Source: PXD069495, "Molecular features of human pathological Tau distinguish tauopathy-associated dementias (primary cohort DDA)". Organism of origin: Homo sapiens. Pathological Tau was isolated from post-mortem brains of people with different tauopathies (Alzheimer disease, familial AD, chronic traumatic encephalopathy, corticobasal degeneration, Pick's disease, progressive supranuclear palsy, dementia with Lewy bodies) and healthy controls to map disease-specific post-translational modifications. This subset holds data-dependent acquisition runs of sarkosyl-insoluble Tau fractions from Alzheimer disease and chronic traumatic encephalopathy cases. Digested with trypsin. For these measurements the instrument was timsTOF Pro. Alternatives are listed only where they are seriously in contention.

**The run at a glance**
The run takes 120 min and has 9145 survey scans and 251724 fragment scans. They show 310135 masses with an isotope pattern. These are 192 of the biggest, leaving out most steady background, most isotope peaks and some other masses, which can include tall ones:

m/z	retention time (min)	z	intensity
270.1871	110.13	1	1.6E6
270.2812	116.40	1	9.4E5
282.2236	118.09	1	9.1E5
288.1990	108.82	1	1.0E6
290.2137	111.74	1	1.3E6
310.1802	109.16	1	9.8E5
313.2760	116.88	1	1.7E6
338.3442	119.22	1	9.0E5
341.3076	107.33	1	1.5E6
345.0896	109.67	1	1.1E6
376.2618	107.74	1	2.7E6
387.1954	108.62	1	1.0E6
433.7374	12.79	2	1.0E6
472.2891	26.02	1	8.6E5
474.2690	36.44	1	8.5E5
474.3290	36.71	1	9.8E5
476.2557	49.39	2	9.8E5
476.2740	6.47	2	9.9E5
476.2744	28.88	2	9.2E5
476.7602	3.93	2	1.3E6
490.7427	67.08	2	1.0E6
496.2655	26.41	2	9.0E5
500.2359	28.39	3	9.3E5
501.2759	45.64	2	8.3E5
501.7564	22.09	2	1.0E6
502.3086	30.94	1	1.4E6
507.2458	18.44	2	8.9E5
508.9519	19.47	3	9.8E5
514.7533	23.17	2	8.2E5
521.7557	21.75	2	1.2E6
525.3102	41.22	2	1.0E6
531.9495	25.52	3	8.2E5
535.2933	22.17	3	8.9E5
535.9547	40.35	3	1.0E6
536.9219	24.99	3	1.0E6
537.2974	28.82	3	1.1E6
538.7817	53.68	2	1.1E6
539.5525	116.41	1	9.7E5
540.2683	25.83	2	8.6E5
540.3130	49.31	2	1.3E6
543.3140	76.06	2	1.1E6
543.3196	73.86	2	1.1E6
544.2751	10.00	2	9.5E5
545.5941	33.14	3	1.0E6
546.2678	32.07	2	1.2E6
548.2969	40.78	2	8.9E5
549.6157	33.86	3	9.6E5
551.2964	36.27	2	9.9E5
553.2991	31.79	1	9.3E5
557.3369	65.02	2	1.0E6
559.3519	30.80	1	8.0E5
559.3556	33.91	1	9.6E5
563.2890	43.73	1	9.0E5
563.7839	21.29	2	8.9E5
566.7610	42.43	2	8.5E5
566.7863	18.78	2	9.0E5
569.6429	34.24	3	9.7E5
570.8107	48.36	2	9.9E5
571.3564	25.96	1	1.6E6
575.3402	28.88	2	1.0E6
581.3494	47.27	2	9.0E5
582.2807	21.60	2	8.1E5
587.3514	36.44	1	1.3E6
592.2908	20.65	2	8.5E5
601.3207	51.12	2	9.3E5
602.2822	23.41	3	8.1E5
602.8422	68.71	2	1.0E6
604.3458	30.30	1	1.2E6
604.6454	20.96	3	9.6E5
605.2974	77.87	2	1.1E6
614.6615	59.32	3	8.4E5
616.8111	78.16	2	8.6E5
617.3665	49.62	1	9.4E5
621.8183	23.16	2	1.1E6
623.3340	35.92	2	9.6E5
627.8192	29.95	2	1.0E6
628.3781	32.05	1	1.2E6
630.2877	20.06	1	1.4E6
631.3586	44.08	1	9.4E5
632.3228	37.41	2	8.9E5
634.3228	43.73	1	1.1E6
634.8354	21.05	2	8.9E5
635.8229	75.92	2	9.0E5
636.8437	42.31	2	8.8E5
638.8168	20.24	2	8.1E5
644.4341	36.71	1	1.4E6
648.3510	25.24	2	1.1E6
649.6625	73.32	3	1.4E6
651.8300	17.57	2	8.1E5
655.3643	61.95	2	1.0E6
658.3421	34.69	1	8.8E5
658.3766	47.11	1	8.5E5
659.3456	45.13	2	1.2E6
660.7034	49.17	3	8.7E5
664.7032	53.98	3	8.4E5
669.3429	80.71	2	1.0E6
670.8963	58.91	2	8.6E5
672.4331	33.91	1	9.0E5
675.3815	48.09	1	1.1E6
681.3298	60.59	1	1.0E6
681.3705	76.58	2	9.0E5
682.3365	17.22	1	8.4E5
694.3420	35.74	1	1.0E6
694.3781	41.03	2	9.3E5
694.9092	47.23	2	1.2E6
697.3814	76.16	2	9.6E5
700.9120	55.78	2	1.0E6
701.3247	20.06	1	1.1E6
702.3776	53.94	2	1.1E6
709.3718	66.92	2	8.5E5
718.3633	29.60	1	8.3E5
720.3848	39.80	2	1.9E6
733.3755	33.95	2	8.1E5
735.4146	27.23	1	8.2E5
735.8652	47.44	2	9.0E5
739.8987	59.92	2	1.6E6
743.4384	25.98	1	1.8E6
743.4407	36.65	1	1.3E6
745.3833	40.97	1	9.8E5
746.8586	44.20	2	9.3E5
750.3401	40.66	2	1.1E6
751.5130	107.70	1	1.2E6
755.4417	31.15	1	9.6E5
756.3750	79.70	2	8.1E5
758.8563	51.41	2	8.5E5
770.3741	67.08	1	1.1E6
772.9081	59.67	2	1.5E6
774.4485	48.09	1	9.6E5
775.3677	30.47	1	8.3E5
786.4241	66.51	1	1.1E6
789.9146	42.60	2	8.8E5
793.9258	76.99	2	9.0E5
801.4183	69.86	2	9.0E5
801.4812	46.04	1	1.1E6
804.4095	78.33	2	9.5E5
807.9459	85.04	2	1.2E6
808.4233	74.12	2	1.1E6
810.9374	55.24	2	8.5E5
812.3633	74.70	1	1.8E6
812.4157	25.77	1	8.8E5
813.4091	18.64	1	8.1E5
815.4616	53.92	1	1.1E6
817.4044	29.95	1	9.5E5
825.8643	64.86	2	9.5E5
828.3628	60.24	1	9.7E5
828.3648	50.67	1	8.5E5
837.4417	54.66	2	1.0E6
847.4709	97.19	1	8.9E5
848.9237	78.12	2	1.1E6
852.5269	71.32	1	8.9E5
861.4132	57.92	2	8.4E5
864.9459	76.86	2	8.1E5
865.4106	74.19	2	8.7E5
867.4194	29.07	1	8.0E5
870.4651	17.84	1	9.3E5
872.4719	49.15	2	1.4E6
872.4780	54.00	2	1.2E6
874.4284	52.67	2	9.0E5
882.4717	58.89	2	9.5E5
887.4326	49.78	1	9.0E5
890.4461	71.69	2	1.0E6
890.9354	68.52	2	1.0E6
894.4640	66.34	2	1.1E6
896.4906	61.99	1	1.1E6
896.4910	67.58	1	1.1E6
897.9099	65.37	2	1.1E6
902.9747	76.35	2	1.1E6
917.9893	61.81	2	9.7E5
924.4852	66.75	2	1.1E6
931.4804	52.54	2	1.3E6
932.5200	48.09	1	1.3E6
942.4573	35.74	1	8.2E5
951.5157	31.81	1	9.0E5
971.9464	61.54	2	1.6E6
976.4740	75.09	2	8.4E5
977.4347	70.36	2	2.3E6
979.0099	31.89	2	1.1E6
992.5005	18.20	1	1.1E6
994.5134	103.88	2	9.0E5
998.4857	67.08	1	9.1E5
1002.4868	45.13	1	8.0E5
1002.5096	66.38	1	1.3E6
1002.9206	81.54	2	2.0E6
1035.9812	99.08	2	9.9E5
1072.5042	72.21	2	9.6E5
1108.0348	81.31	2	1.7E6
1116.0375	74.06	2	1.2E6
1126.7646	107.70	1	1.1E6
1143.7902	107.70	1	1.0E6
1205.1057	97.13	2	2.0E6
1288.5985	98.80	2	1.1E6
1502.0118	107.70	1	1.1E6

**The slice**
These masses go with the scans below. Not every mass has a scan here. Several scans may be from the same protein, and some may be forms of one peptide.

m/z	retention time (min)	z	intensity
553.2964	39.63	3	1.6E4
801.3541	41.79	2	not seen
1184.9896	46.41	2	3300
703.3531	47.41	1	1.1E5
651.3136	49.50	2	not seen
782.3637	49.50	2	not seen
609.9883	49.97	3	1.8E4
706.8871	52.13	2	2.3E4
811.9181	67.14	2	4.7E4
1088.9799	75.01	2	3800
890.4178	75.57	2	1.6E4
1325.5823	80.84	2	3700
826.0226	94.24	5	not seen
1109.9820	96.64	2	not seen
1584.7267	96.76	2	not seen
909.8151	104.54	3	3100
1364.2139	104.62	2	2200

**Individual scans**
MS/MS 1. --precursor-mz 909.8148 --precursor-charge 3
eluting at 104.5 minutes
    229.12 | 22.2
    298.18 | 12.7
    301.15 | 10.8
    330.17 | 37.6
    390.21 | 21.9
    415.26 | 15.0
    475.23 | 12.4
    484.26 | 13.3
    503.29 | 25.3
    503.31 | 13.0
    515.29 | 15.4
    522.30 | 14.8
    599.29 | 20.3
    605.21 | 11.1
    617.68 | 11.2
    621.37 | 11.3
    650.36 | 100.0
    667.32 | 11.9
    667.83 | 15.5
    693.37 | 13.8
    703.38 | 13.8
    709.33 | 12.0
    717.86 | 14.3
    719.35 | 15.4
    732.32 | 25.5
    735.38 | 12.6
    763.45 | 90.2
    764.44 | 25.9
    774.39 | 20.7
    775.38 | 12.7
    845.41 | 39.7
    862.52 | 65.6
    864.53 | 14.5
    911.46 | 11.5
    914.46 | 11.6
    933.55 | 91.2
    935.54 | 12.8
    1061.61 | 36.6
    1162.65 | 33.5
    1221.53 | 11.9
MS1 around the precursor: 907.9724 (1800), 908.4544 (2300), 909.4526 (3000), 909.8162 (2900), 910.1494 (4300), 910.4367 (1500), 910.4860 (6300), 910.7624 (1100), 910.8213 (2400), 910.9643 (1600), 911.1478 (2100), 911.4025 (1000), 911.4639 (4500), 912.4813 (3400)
Call: LDTLC[Propionamide]DLYETLTITQAVIFINTR
Chance of being right: 0.50
Not ruled out: LDTLC[Propionamide]DLYETLTITQAVIFLNTR, probability 0.50
I/L variants: identical fragment masses.
Identified fragments (first sequence):
mz,ion
301.15,internal TQA
330.17,b3+
390.21,y3+
503.29,y4+
522.30,y9-H2O++
599.29,b5-H2O+
650.36,y5+
732.32,b6+
763.45,y6+
845.41,b7+
862.52,y7+
933.55,y8+
1061.61,y9+
1162.65,y10+

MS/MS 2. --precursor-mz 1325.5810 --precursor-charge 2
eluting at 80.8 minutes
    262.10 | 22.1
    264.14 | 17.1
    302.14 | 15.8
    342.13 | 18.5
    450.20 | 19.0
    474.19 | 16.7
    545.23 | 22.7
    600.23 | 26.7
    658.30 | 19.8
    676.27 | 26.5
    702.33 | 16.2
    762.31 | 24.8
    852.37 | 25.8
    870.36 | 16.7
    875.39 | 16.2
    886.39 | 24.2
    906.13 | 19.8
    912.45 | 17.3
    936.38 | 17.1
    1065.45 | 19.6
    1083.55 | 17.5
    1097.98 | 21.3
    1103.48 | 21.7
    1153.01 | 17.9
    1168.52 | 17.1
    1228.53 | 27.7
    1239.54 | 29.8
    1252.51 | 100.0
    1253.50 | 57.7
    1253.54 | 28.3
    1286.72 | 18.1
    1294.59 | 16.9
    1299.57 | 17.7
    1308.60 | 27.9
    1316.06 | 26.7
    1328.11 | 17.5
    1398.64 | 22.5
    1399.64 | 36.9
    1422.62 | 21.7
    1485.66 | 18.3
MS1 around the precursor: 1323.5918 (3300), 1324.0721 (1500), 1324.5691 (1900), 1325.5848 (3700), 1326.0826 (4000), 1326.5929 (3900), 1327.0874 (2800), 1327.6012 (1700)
Call: NSVDELNNNVEAVSQTSSSSFQYM
Chance of being right: 0.90
Not ruled out: none close
Identified fragments:
mz,ion
262.10,internal SSS
450.20,internal SSFQ
545.23,b5+
658.30,b6+
762.31,y6+
886.39,b8+
936.38,y8+
1228.53,b11+
1252.51,y11+
1299.57,b12+
1398.64,b13+
1399.64,b13+ isotope
1422.62,y13+
1485.66,b14+

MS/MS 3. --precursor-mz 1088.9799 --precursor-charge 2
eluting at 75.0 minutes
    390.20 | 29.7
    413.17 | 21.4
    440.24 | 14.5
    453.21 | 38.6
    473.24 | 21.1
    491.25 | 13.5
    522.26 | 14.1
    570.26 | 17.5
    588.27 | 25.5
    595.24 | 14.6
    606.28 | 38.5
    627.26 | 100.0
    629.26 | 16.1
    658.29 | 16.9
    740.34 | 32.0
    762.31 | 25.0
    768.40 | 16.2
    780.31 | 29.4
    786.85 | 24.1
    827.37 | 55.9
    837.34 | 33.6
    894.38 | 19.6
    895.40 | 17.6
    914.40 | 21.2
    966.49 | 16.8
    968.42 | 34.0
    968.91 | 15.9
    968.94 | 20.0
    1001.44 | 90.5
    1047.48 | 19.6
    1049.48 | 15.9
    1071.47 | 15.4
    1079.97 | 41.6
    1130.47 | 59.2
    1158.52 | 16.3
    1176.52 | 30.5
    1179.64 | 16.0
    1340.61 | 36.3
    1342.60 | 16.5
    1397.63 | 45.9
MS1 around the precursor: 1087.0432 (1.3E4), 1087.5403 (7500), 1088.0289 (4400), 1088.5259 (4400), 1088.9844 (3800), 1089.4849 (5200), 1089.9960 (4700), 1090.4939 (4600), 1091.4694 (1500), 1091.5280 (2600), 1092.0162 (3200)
Call: ELFTDC[Propionamide]GPLESSSLC[Propionamide]DYR
Chance of being right: 0.99
Not ruled out: none close
Identified fragments:
mz,ion
390.20,b3+
453.21,y3+
473.24,b4-H2O+
491.25,b4+
588.27,b5-H2O+
606.28,b5+
627.26,y4+
740.34,y5+
762.31,b6-H2O+
780.31,b6+
827.37,y6+
837.34,b7+
894.38,y15++
914.40,y7+
1001.44,y8+
1047.48,b9+
1079.97,precursor-H2O++
1130.47,y9+
1158.52,b10-H2O+
1176.52,b10+
1340.61,y11+
1397.63,y12+

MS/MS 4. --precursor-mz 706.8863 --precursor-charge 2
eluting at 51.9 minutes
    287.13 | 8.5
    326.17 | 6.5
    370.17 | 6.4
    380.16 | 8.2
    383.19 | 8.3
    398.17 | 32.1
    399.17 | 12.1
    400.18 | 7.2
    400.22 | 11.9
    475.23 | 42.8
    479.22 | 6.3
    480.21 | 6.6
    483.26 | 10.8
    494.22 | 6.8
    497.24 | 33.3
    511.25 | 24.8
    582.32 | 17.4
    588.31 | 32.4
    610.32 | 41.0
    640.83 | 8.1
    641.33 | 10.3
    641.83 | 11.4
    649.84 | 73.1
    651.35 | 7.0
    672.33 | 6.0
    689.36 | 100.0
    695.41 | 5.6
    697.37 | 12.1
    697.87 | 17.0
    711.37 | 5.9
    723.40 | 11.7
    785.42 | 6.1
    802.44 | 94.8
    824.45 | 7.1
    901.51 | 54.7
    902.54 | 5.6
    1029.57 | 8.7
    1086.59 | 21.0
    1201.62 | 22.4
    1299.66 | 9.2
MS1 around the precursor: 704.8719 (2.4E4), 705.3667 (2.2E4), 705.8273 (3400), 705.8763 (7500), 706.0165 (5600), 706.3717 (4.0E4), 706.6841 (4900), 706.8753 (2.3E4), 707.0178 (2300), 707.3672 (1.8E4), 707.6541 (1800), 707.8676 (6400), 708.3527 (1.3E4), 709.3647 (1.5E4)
Call: unknown

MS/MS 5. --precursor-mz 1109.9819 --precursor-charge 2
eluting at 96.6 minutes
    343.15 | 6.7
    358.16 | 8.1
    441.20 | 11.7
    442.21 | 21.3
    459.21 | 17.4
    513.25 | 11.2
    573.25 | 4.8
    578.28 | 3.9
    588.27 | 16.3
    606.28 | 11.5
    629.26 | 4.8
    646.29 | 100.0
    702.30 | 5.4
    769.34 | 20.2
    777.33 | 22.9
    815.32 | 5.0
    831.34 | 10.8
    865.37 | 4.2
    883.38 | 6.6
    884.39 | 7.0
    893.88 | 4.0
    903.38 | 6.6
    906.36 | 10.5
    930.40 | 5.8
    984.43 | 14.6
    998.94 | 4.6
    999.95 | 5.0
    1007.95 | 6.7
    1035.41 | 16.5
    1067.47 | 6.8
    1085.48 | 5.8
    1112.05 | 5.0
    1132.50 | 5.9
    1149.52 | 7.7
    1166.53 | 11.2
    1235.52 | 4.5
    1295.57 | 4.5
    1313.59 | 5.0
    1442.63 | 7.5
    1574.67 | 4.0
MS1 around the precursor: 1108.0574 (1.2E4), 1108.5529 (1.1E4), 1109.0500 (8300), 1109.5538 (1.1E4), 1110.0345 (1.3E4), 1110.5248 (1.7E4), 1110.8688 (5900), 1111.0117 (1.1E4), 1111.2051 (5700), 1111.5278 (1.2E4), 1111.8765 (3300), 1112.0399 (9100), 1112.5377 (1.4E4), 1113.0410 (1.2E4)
Call: DIETFYNTTVEEMPMNVAD
Chance of being right: 0.99
Not ruled out: none close
Identified fragments:
mz,ion
343.15,internal PMN
358.16,b3+
441.20,b4-H2O+
442.21,internal PMNV
459.21,b4+
513.25,internal PMNVA
578.28,a5+
588.27,b5-H2O+
606.28,b5+
629.26,y6-NH3+
646.29,y6+
769.34,b6+
777.33,y7+
865.37,b7-H2O+
883.38,b7+
884.39,b7+ isotope
906.36,y8+
984.43,b8+
1035.41,y9+
1067.47,b9-H2O+
1085.48,b9+
1166.53,b10-H2O+
1235.52,y11+
1295.57,b11-H2O+
1313.59,b11+
1442.63,b12+

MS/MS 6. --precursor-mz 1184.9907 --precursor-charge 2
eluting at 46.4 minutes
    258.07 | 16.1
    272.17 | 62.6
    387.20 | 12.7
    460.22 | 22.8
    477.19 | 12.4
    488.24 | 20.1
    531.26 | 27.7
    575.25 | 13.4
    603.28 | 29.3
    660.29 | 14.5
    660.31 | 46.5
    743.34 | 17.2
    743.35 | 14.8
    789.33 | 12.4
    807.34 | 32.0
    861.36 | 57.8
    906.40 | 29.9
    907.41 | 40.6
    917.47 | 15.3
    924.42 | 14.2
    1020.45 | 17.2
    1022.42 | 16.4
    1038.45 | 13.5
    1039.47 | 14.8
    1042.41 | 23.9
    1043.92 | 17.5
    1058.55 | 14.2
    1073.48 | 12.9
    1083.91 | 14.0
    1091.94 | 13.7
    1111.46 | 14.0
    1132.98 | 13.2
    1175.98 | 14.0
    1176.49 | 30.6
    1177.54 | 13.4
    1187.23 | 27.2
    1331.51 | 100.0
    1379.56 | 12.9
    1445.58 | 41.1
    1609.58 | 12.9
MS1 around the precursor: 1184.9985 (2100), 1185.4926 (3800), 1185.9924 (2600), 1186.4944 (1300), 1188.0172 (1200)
Call: VSVC[Propionamide]AETYNPDEEEEDTDPR
Chance of being right: 0.99
Not ruled out: none close
Identified fragments:
mz,ion
272.17,y2+
387.20,y3+
460.22,b4+
531.26,b5+
603.28,y5+
660.31,b6+
743.34,b7-H2O+
861.36,y7+
906.40,b8-H2O+
924.42,b8+
1020.45,b9-H2O+
1038.45,b9+
1042.41,y17++
1091.94,y18++
1175.98,precursor-H2O++
1176.49,precursor-NH3++
1331.51,y11+
1379.56,b12+
1445.58,y12+

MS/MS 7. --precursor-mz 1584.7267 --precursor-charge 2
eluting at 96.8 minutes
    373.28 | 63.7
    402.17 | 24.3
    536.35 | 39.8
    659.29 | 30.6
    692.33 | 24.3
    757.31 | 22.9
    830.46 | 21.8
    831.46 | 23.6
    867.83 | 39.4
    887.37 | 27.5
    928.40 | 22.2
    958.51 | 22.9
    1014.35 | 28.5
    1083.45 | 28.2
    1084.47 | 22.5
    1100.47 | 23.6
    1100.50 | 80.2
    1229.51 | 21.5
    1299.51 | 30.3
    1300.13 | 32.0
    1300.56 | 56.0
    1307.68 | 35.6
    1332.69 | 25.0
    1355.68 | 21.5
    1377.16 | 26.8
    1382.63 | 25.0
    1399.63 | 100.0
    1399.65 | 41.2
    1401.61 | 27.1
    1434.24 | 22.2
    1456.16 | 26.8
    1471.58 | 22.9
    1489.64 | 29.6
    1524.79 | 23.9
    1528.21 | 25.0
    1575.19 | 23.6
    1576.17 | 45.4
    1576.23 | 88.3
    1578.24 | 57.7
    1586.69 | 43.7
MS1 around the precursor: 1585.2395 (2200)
Call: N[Deamidated]SVDELNNNVEAVSQTSSSSFQYMYLLK
Chance of being right: 0.75
Not ruled out: NSVDELNN[Deamidated]NVEAVSQTSSSSFQYMYLLK, probability 0.05
The peaks do not settle the modification site.
Identified fragments (first sequence):
mz,ion
373.28,y3+
536.35,y4+
659.29,b6+
830.46,y6+
887.37,b8+
958.51,y7+
1083.45,b10-NH3+
1100.50,b10+
1229.51,b11+
1300.56,b12+
1382.63,b13-NH3+
1399.63,b13+
1576.23,precursor-NH3++

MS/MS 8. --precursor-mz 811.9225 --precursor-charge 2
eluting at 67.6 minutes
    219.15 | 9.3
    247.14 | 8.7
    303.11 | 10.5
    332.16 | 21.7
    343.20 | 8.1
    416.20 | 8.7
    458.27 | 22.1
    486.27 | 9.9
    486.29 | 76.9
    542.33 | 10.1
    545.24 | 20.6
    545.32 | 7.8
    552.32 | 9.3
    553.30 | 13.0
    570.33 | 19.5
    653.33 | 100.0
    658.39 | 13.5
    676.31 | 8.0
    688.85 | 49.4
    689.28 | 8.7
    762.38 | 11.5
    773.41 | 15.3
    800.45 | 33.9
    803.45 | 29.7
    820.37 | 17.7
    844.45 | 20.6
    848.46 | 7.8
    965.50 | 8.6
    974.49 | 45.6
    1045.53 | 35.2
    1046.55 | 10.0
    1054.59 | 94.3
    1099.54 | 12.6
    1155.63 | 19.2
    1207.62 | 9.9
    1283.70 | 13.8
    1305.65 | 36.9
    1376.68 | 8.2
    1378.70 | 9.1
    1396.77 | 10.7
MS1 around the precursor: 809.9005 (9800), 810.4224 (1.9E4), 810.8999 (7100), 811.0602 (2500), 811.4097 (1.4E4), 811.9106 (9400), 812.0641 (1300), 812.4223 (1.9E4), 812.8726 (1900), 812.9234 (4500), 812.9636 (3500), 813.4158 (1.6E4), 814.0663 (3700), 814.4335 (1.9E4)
Call: VFAPYAC[Propionamide]GSGIPEIK
Chance of being right: 0.99
Not ruled out: none close
Identified fragments:
mz,ion
219.15,a2+
247.14,b2+
303.11,internal AC[Propionamide]G
332.16,internal APY
486.29,y4+
653.33,y12++
688.85,y13++
762.38,y14++
800.45,y8+
974.49,y9+
1045.53,y10+
1305.65,y12+
1376.68,y13+
Probable co-eluting peptide: QVIQTPLADSLPVSR (2+), giving y4+ 458.27, y6+ 658.39, y7+ 773.41, y8+ 844.45, y10+ 1054.59, y11+ 1155.63, y12+ 1283.70, y13+ 1396.77

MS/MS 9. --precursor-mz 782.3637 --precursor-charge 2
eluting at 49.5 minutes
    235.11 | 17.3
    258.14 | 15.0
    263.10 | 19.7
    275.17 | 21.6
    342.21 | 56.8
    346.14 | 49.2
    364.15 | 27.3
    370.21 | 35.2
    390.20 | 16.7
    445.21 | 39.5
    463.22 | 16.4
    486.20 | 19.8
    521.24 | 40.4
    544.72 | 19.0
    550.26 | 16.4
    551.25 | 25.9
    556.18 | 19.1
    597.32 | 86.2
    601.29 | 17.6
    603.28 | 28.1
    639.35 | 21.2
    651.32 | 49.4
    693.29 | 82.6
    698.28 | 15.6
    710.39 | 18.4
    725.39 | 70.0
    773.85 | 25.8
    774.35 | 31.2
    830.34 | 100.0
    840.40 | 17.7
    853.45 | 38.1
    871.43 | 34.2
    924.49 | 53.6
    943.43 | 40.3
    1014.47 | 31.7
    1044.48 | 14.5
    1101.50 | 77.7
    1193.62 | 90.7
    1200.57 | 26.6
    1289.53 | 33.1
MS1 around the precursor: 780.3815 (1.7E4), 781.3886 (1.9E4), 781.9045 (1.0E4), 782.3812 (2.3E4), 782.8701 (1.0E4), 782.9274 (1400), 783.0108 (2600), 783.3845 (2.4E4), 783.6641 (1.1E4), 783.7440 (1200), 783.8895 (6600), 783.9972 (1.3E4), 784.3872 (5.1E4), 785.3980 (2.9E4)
Call: DFTVSALHGDMDQK
Chance of being right: 0.99
Not ruled out: none close
Identified fragments:
mz,ion
235.11,a2+
258.14,y2-NH3+
263.10,b2+
275.17,y2+
346.14,b3-H2O+
364.15,b3+
390.20,y3+
445.21,b4-H2O+
463.22,b4+
521.24,y4+
550.26,b5+
551.25,y10++
603.28,b6-H2O+
651.32,y12++
693.29,y6+
773.85,precursor-NH3++
774.35,precursor-NH3++ isotope
830.34,y7+
871.43,b8+
943.43,y8+
1014.47,y9+
1101.50,y10+
1200.57,y11+
1289.53,b12+

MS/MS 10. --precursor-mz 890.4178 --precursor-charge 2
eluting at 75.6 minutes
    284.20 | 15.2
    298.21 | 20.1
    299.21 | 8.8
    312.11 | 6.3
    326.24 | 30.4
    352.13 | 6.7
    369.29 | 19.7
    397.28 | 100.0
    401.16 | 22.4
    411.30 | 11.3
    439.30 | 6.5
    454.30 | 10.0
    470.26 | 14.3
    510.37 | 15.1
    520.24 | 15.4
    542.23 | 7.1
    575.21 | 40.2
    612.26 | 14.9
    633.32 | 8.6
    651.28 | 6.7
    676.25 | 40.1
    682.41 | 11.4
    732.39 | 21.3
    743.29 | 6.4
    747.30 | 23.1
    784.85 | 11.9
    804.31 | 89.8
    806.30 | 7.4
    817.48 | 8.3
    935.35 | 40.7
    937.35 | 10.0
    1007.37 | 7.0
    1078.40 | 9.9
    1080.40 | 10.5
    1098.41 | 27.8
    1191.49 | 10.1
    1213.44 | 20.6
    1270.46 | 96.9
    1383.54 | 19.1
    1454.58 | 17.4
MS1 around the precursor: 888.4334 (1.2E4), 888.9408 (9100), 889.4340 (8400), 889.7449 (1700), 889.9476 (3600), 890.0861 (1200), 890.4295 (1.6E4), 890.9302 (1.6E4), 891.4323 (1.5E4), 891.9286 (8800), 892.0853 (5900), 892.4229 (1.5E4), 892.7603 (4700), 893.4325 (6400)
Call: VILALGDYMGATC[Propionamide]HAC[Propionamide]
Chance of being right: 0.99
Not ruled out: none close
Identified fragments:
mz,ion
312.11,internal C[Propionamide]H
326.24,b3+
352.13,internal YMG
401.16,y3+
510.37,b5+
575.21,y4+
676.25,y5+
682.41,b7+
747.30,y6+
804.31,y7+
935.35,y8+
1080.40,y9-H2O+
1098.41,y9+
1213.44,y10+
1270.46,y11+
1383.54,y12+
1454.58,y13+

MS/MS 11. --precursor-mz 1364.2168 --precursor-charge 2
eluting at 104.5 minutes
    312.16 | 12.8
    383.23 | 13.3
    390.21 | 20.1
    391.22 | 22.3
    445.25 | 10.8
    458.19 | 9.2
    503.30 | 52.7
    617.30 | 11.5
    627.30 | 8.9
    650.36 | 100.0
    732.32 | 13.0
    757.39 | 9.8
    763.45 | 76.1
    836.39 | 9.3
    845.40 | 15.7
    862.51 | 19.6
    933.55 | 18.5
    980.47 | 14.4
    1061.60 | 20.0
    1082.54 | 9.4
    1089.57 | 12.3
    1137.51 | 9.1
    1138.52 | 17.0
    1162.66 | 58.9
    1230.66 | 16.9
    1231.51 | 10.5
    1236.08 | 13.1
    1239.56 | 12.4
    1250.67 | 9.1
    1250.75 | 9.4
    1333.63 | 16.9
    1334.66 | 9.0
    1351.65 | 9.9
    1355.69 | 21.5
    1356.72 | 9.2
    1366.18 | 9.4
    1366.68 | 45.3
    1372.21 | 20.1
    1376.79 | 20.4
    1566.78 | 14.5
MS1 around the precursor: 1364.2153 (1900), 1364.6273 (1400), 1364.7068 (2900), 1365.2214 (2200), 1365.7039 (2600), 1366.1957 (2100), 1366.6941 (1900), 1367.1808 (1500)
Call: LDTLC[Propionamide]DLYETLTITQAVIFINTR
Chance of being right: 0.50
Not ruled out: LDTLC[Propionamide]DLYETLTITQAVIFLNTR, probability 0.50
I/L variants: identical fragment masses.
Identified fragments (first sequence):
mz,ion
312.16,b3-H2O+
390.21,y3+
503.30,y4+
617.30,b5+
650.36,y5+
732.32,b6+
763.45,y6+
845.40,b7+
862.51,y7+
933.55,y8+
1061.60,y9+
1137.51,b9+
1162.66,y10+
1333.63,b11-H2O+
1351.65,b11+
1355.69,precursor-NH3++
1376.79,y12+

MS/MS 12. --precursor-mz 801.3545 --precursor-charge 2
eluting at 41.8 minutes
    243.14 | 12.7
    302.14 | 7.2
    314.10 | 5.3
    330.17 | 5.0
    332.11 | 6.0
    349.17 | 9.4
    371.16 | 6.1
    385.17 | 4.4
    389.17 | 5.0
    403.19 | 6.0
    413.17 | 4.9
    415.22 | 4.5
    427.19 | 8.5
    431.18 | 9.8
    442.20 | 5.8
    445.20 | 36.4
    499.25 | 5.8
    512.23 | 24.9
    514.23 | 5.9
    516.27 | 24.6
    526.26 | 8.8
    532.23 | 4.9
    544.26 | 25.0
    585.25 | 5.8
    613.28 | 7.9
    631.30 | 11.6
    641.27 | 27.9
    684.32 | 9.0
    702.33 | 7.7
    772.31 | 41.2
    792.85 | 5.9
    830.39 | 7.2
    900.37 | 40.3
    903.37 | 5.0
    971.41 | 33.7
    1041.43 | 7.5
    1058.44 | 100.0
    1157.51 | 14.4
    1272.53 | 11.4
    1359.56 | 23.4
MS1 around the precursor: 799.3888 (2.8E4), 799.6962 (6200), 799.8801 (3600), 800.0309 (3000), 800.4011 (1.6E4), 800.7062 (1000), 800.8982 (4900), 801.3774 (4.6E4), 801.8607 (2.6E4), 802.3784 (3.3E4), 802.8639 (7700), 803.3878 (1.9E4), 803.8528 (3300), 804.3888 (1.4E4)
Call: LESDVSAQMEYC[Propionamide]R
Chance of being right: 0.99
Not ruled out: none close
Identified fragments:
mz,ion
243.14,b2+
302.14,internal SDV
314.10,internal ESD-H2O
330.17,b3+
332.11,internal ESD
349.17,y2+
389.17,internal SDVS
427.19,b4-H2O+
431.18,internal ESDV
445.20,b4+
512.23,y3+
516.27,a5+
526.26,b5-H2O+
544.26,b5+
613.28,b6-H2O+
631.30,b6+
641.27,y4+
684.32,b7-H2O+
702.33,b7+
772.31,y5+
792.85,precursor-NH3++
830.39,b8+
900.37,y6+
971.41,y7+
1041.43,y8-NH3+
1058.44,y8+
1157.51,y9+
1272.53,y10+
1359.56,y11+

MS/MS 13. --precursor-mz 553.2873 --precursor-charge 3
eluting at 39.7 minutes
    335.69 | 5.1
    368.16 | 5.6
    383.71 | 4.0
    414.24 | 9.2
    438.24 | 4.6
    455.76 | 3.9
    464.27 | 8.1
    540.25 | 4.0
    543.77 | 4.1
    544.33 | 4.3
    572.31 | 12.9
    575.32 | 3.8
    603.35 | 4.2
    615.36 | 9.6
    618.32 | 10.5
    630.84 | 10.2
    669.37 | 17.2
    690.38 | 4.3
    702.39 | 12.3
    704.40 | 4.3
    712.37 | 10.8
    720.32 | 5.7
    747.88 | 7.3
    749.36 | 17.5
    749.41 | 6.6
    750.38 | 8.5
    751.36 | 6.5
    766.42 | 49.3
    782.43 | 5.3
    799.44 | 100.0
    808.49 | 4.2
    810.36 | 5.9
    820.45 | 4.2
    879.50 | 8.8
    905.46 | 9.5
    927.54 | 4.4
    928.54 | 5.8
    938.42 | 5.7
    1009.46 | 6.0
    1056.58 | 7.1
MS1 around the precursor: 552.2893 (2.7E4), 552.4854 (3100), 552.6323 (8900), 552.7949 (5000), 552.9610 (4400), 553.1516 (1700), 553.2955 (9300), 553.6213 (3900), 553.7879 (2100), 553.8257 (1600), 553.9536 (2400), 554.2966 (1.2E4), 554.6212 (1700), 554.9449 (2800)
Call: YAYGFEKPSAIQQR
Chance of being right: 0.99
Not ruled out: none close
Identified fragments:
mz,ion
368.16,internal YGF
455.76,y8-NH3++
464.27,y8++
544.33,y4+
615.36,y5+
630.84,y11++
702.39,y6+
712.37,y12++
747.88,y13++
799.44,y7+
927.54,y8+
1056.58,y9+

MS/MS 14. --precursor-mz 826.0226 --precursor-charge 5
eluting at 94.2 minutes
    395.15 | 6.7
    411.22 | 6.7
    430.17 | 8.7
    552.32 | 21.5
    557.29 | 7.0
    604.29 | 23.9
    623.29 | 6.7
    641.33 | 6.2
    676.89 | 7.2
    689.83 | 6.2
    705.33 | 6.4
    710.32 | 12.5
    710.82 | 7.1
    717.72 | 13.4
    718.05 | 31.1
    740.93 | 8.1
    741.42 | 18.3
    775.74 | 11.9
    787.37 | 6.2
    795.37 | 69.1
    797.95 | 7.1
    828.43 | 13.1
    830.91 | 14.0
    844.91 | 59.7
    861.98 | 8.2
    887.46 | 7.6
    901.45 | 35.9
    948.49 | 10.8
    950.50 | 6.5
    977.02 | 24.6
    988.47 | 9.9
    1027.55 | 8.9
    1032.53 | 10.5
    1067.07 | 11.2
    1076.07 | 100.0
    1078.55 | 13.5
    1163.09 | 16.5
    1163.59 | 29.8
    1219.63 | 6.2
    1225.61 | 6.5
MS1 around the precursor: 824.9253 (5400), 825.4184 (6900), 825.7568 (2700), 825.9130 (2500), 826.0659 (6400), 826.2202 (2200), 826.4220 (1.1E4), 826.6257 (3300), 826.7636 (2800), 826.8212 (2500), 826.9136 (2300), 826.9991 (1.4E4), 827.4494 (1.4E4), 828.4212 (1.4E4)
Call: KAPDAGGC[Propionamide]LHADPDLGVLC[Propionamide]PTGC[Propionamide]QLQEALLQQERPIR
Chance of being right: 0.90
Not ruled out: none close
Identified fragments:
mz,ion
430.17,internal C[Propionamide]PTG
604.29,b12++
676.89,y11++
710.32,b14++
717.72,y18+++
718.05,y18+++ isotope
740.93,y12++
775.74,y19+++
795.37,b16++
844.91,b17++
901.45,b18++
948.49,y15++
977.02,y16++
988.47,b19++
1027.55,y17++
1067.07,y18-H2O++
1076.07,y18++
1163.09,y19++
1163.59,y19++ isotope
1219.63,y20++

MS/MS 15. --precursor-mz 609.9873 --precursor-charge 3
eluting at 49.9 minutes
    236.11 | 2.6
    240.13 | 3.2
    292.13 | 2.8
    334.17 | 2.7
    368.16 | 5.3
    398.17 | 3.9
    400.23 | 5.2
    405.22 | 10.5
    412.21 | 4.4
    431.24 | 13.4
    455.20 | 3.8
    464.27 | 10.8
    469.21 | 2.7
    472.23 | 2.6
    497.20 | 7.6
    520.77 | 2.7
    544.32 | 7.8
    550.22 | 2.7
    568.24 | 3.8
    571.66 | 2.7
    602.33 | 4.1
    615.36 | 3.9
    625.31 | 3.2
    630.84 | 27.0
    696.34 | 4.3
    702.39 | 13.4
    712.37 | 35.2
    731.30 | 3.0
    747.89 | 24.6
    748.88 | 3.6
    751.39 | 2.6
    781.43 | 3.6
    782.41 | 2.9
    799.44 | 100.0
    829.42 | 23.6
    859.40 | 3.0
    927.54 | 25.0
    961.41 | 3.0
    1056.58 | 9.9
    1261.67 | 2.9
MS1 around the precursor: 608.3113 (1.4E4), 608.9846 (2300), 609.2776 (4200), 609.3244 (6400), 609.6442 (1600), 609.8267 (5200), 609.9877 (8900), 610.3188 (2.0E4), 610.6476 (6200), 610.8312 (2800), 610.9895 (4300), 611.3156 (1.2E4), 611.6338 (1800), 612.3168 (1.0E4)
Compared with scan 13, the neutral mass is about 170.10 Da heavier. Recurring here: scan 13's y6+, y7+, y8+, y8++, y9+, y11++, y12++ and y13++.
Call: GIYAYGFEKPSAIQQR
Chance of being right: 0.99
Not ruled out: none close
Identified fragments:
mz,ion
292.13,internal AYG
334.17,b3+
368.16,internal YGF
398.17,internal YAY
400.23,y7++
405.22,b4+
431.24,y3+
455.20,internal YAYG
464.27,y8++
497.20,internal YGFE
544.32,y4+
602.33,y10++
615.36,y5+
630.84,y11++
702.39,y6+
712.37,y12++
747.89,y13++
781.43,y7-H2O+
782.41,y7-NH3+
799.44,y7+
829.42,y14++
927.54,y8+
1056.58,y9+

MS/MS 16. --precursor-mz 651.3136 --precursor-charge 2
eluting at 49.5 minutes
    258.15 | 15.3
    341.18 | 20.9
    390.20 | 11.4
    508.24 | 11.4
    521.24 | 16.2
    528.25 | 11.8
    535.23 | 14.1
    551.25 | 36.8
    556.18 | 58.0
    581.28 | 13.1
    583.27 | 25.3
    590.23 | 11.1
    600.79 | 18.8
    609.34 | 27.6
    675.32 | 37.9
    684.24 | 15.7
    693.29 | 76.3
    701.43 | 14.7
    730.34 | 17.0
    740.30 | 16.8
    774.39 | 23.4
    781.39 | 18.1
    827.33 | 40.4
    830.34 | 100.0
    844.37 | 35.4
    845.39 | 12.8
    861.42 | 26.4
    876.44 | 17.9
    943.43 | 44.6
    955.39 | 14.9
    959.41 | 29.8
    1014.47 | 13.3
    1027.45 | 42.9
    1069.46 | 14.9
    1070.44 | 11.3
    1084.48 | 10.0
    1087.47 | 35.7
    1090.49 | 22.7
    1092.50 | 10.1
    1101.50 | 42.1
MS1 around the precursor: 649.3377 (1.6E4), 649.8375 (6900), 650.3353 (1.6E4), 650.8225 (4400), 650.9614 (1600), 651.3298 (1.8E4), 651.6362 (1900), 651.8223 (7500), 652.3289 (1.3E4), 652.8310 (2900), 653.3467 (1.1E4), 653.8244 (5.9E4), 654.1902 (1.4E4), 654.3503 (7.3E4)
Relative to scan 9, this peptide measures about 262.10 Da lighter. The peaks in common include scan 9's y3+, y4+, y6+, y7+, y8+, y9+, y10+ and y10++. Moved by the same mass: that scan's b8+ to 609.34 (b6+ here), b12+ to 1027.45 (b10+ here).
Call: TVSALHGDMDQK
Chance of being right: 0.99
Not ruled out: none close
Identified fragments:
mz,ion
341.18,b4-H2O+
390.20,y3+
521.24,y4+
551.25,y10++
600.79,y11++
609.34,b6+
693.29,y6+
781.39,b8+
830.34,y7+
943.43,y8+
1014.47,y9+
1027.45,b10+
1084.48,y10-NH3+
1101.50,y10+

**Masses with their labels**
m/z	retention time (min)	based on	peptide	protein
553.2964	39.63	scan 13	YAYGFEKPSAIQQR	EIF4A2 (or a close relative)
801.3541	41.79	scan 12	LESDVSAQMEYC[Propionamide]R	FGB
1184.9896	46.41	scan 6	VSVC[Propionamide]AETYNPDEEEEDTDPR	PRKAR2A
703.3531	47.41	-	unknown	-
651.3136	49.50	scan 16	TVSALHGDMDQK	EIF4A2
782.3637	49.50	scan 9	DFTVSALHGDMDQK	EIF4A2
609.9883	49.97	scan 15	GIYAYGFEKPSAIQQR	EIF4A2 (or a close relative)
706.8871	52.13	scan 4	unknown	-
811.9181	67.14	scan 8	VFAPYAC[Propionamide]GSGIPEIK	CLCN3 (or a close relative)
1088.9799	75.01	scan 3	ELFTDC[Propionamide]GPLESSSLC[Propionamide]DYR	CLCN3
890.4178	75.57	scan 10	VILALGDYMGATC[Propionamide]HAC[Propionamide]	EIF4A2
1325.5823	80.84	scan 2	NSVDELNNNVEAVSQTSSSSFQYM	FGB
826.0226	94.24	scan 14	KAPDAGGC[Propionamide]LHADPDLGVLC[Propionamide]PTGC[Propionamide]QLQEALLQQERPIR	FGB
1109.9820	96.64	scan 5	DIETFYNTTVEEMPMNVAD	EIF4A2
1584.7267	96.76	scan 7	N[Deamidated]SVDELNNNVEAVSQTSSSSFQYMYLLK (uncertain)	FGB, if the peptide is right
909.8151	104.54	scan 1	LDTLC[Propionamide]DLYETLTITQAVIFINTR (I or L uncertain)	EIF4A2 (or a close relative)
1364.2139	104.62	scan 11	LDTLC[Propionamide]DLYETLTITQAVIFINTR (I or L uncertain)	EIF4A2 (or a close relative)

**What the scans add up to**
- Scans 1, 5, 9, 10, 11, 13, 15 and 16: 7 peptides of Eukaryotic initiation factor 4A-II (EIF4A2, Q14240). These scans cover residues 47-62, 120-135, 261-283, 297-310 and 387-405 of its 407 residues. 3 of the peptides could also come from a close relative.
- Scans 2, 12 and 14: 3 peptides of Fibrinogen beta chain (FGB, P02675). These scans cover residues 88-148 and 212-224 of its 491 residues. Scan 7 may belong here too.
- Scans 3 and 8: 2 peptides of H(+)/Cl(-) exchange transporter 3 (CLCN3, P51790). These scans cover residues 231-245 and 458-475 of its 818 residues. 1 of the peptides could also come from a close relative.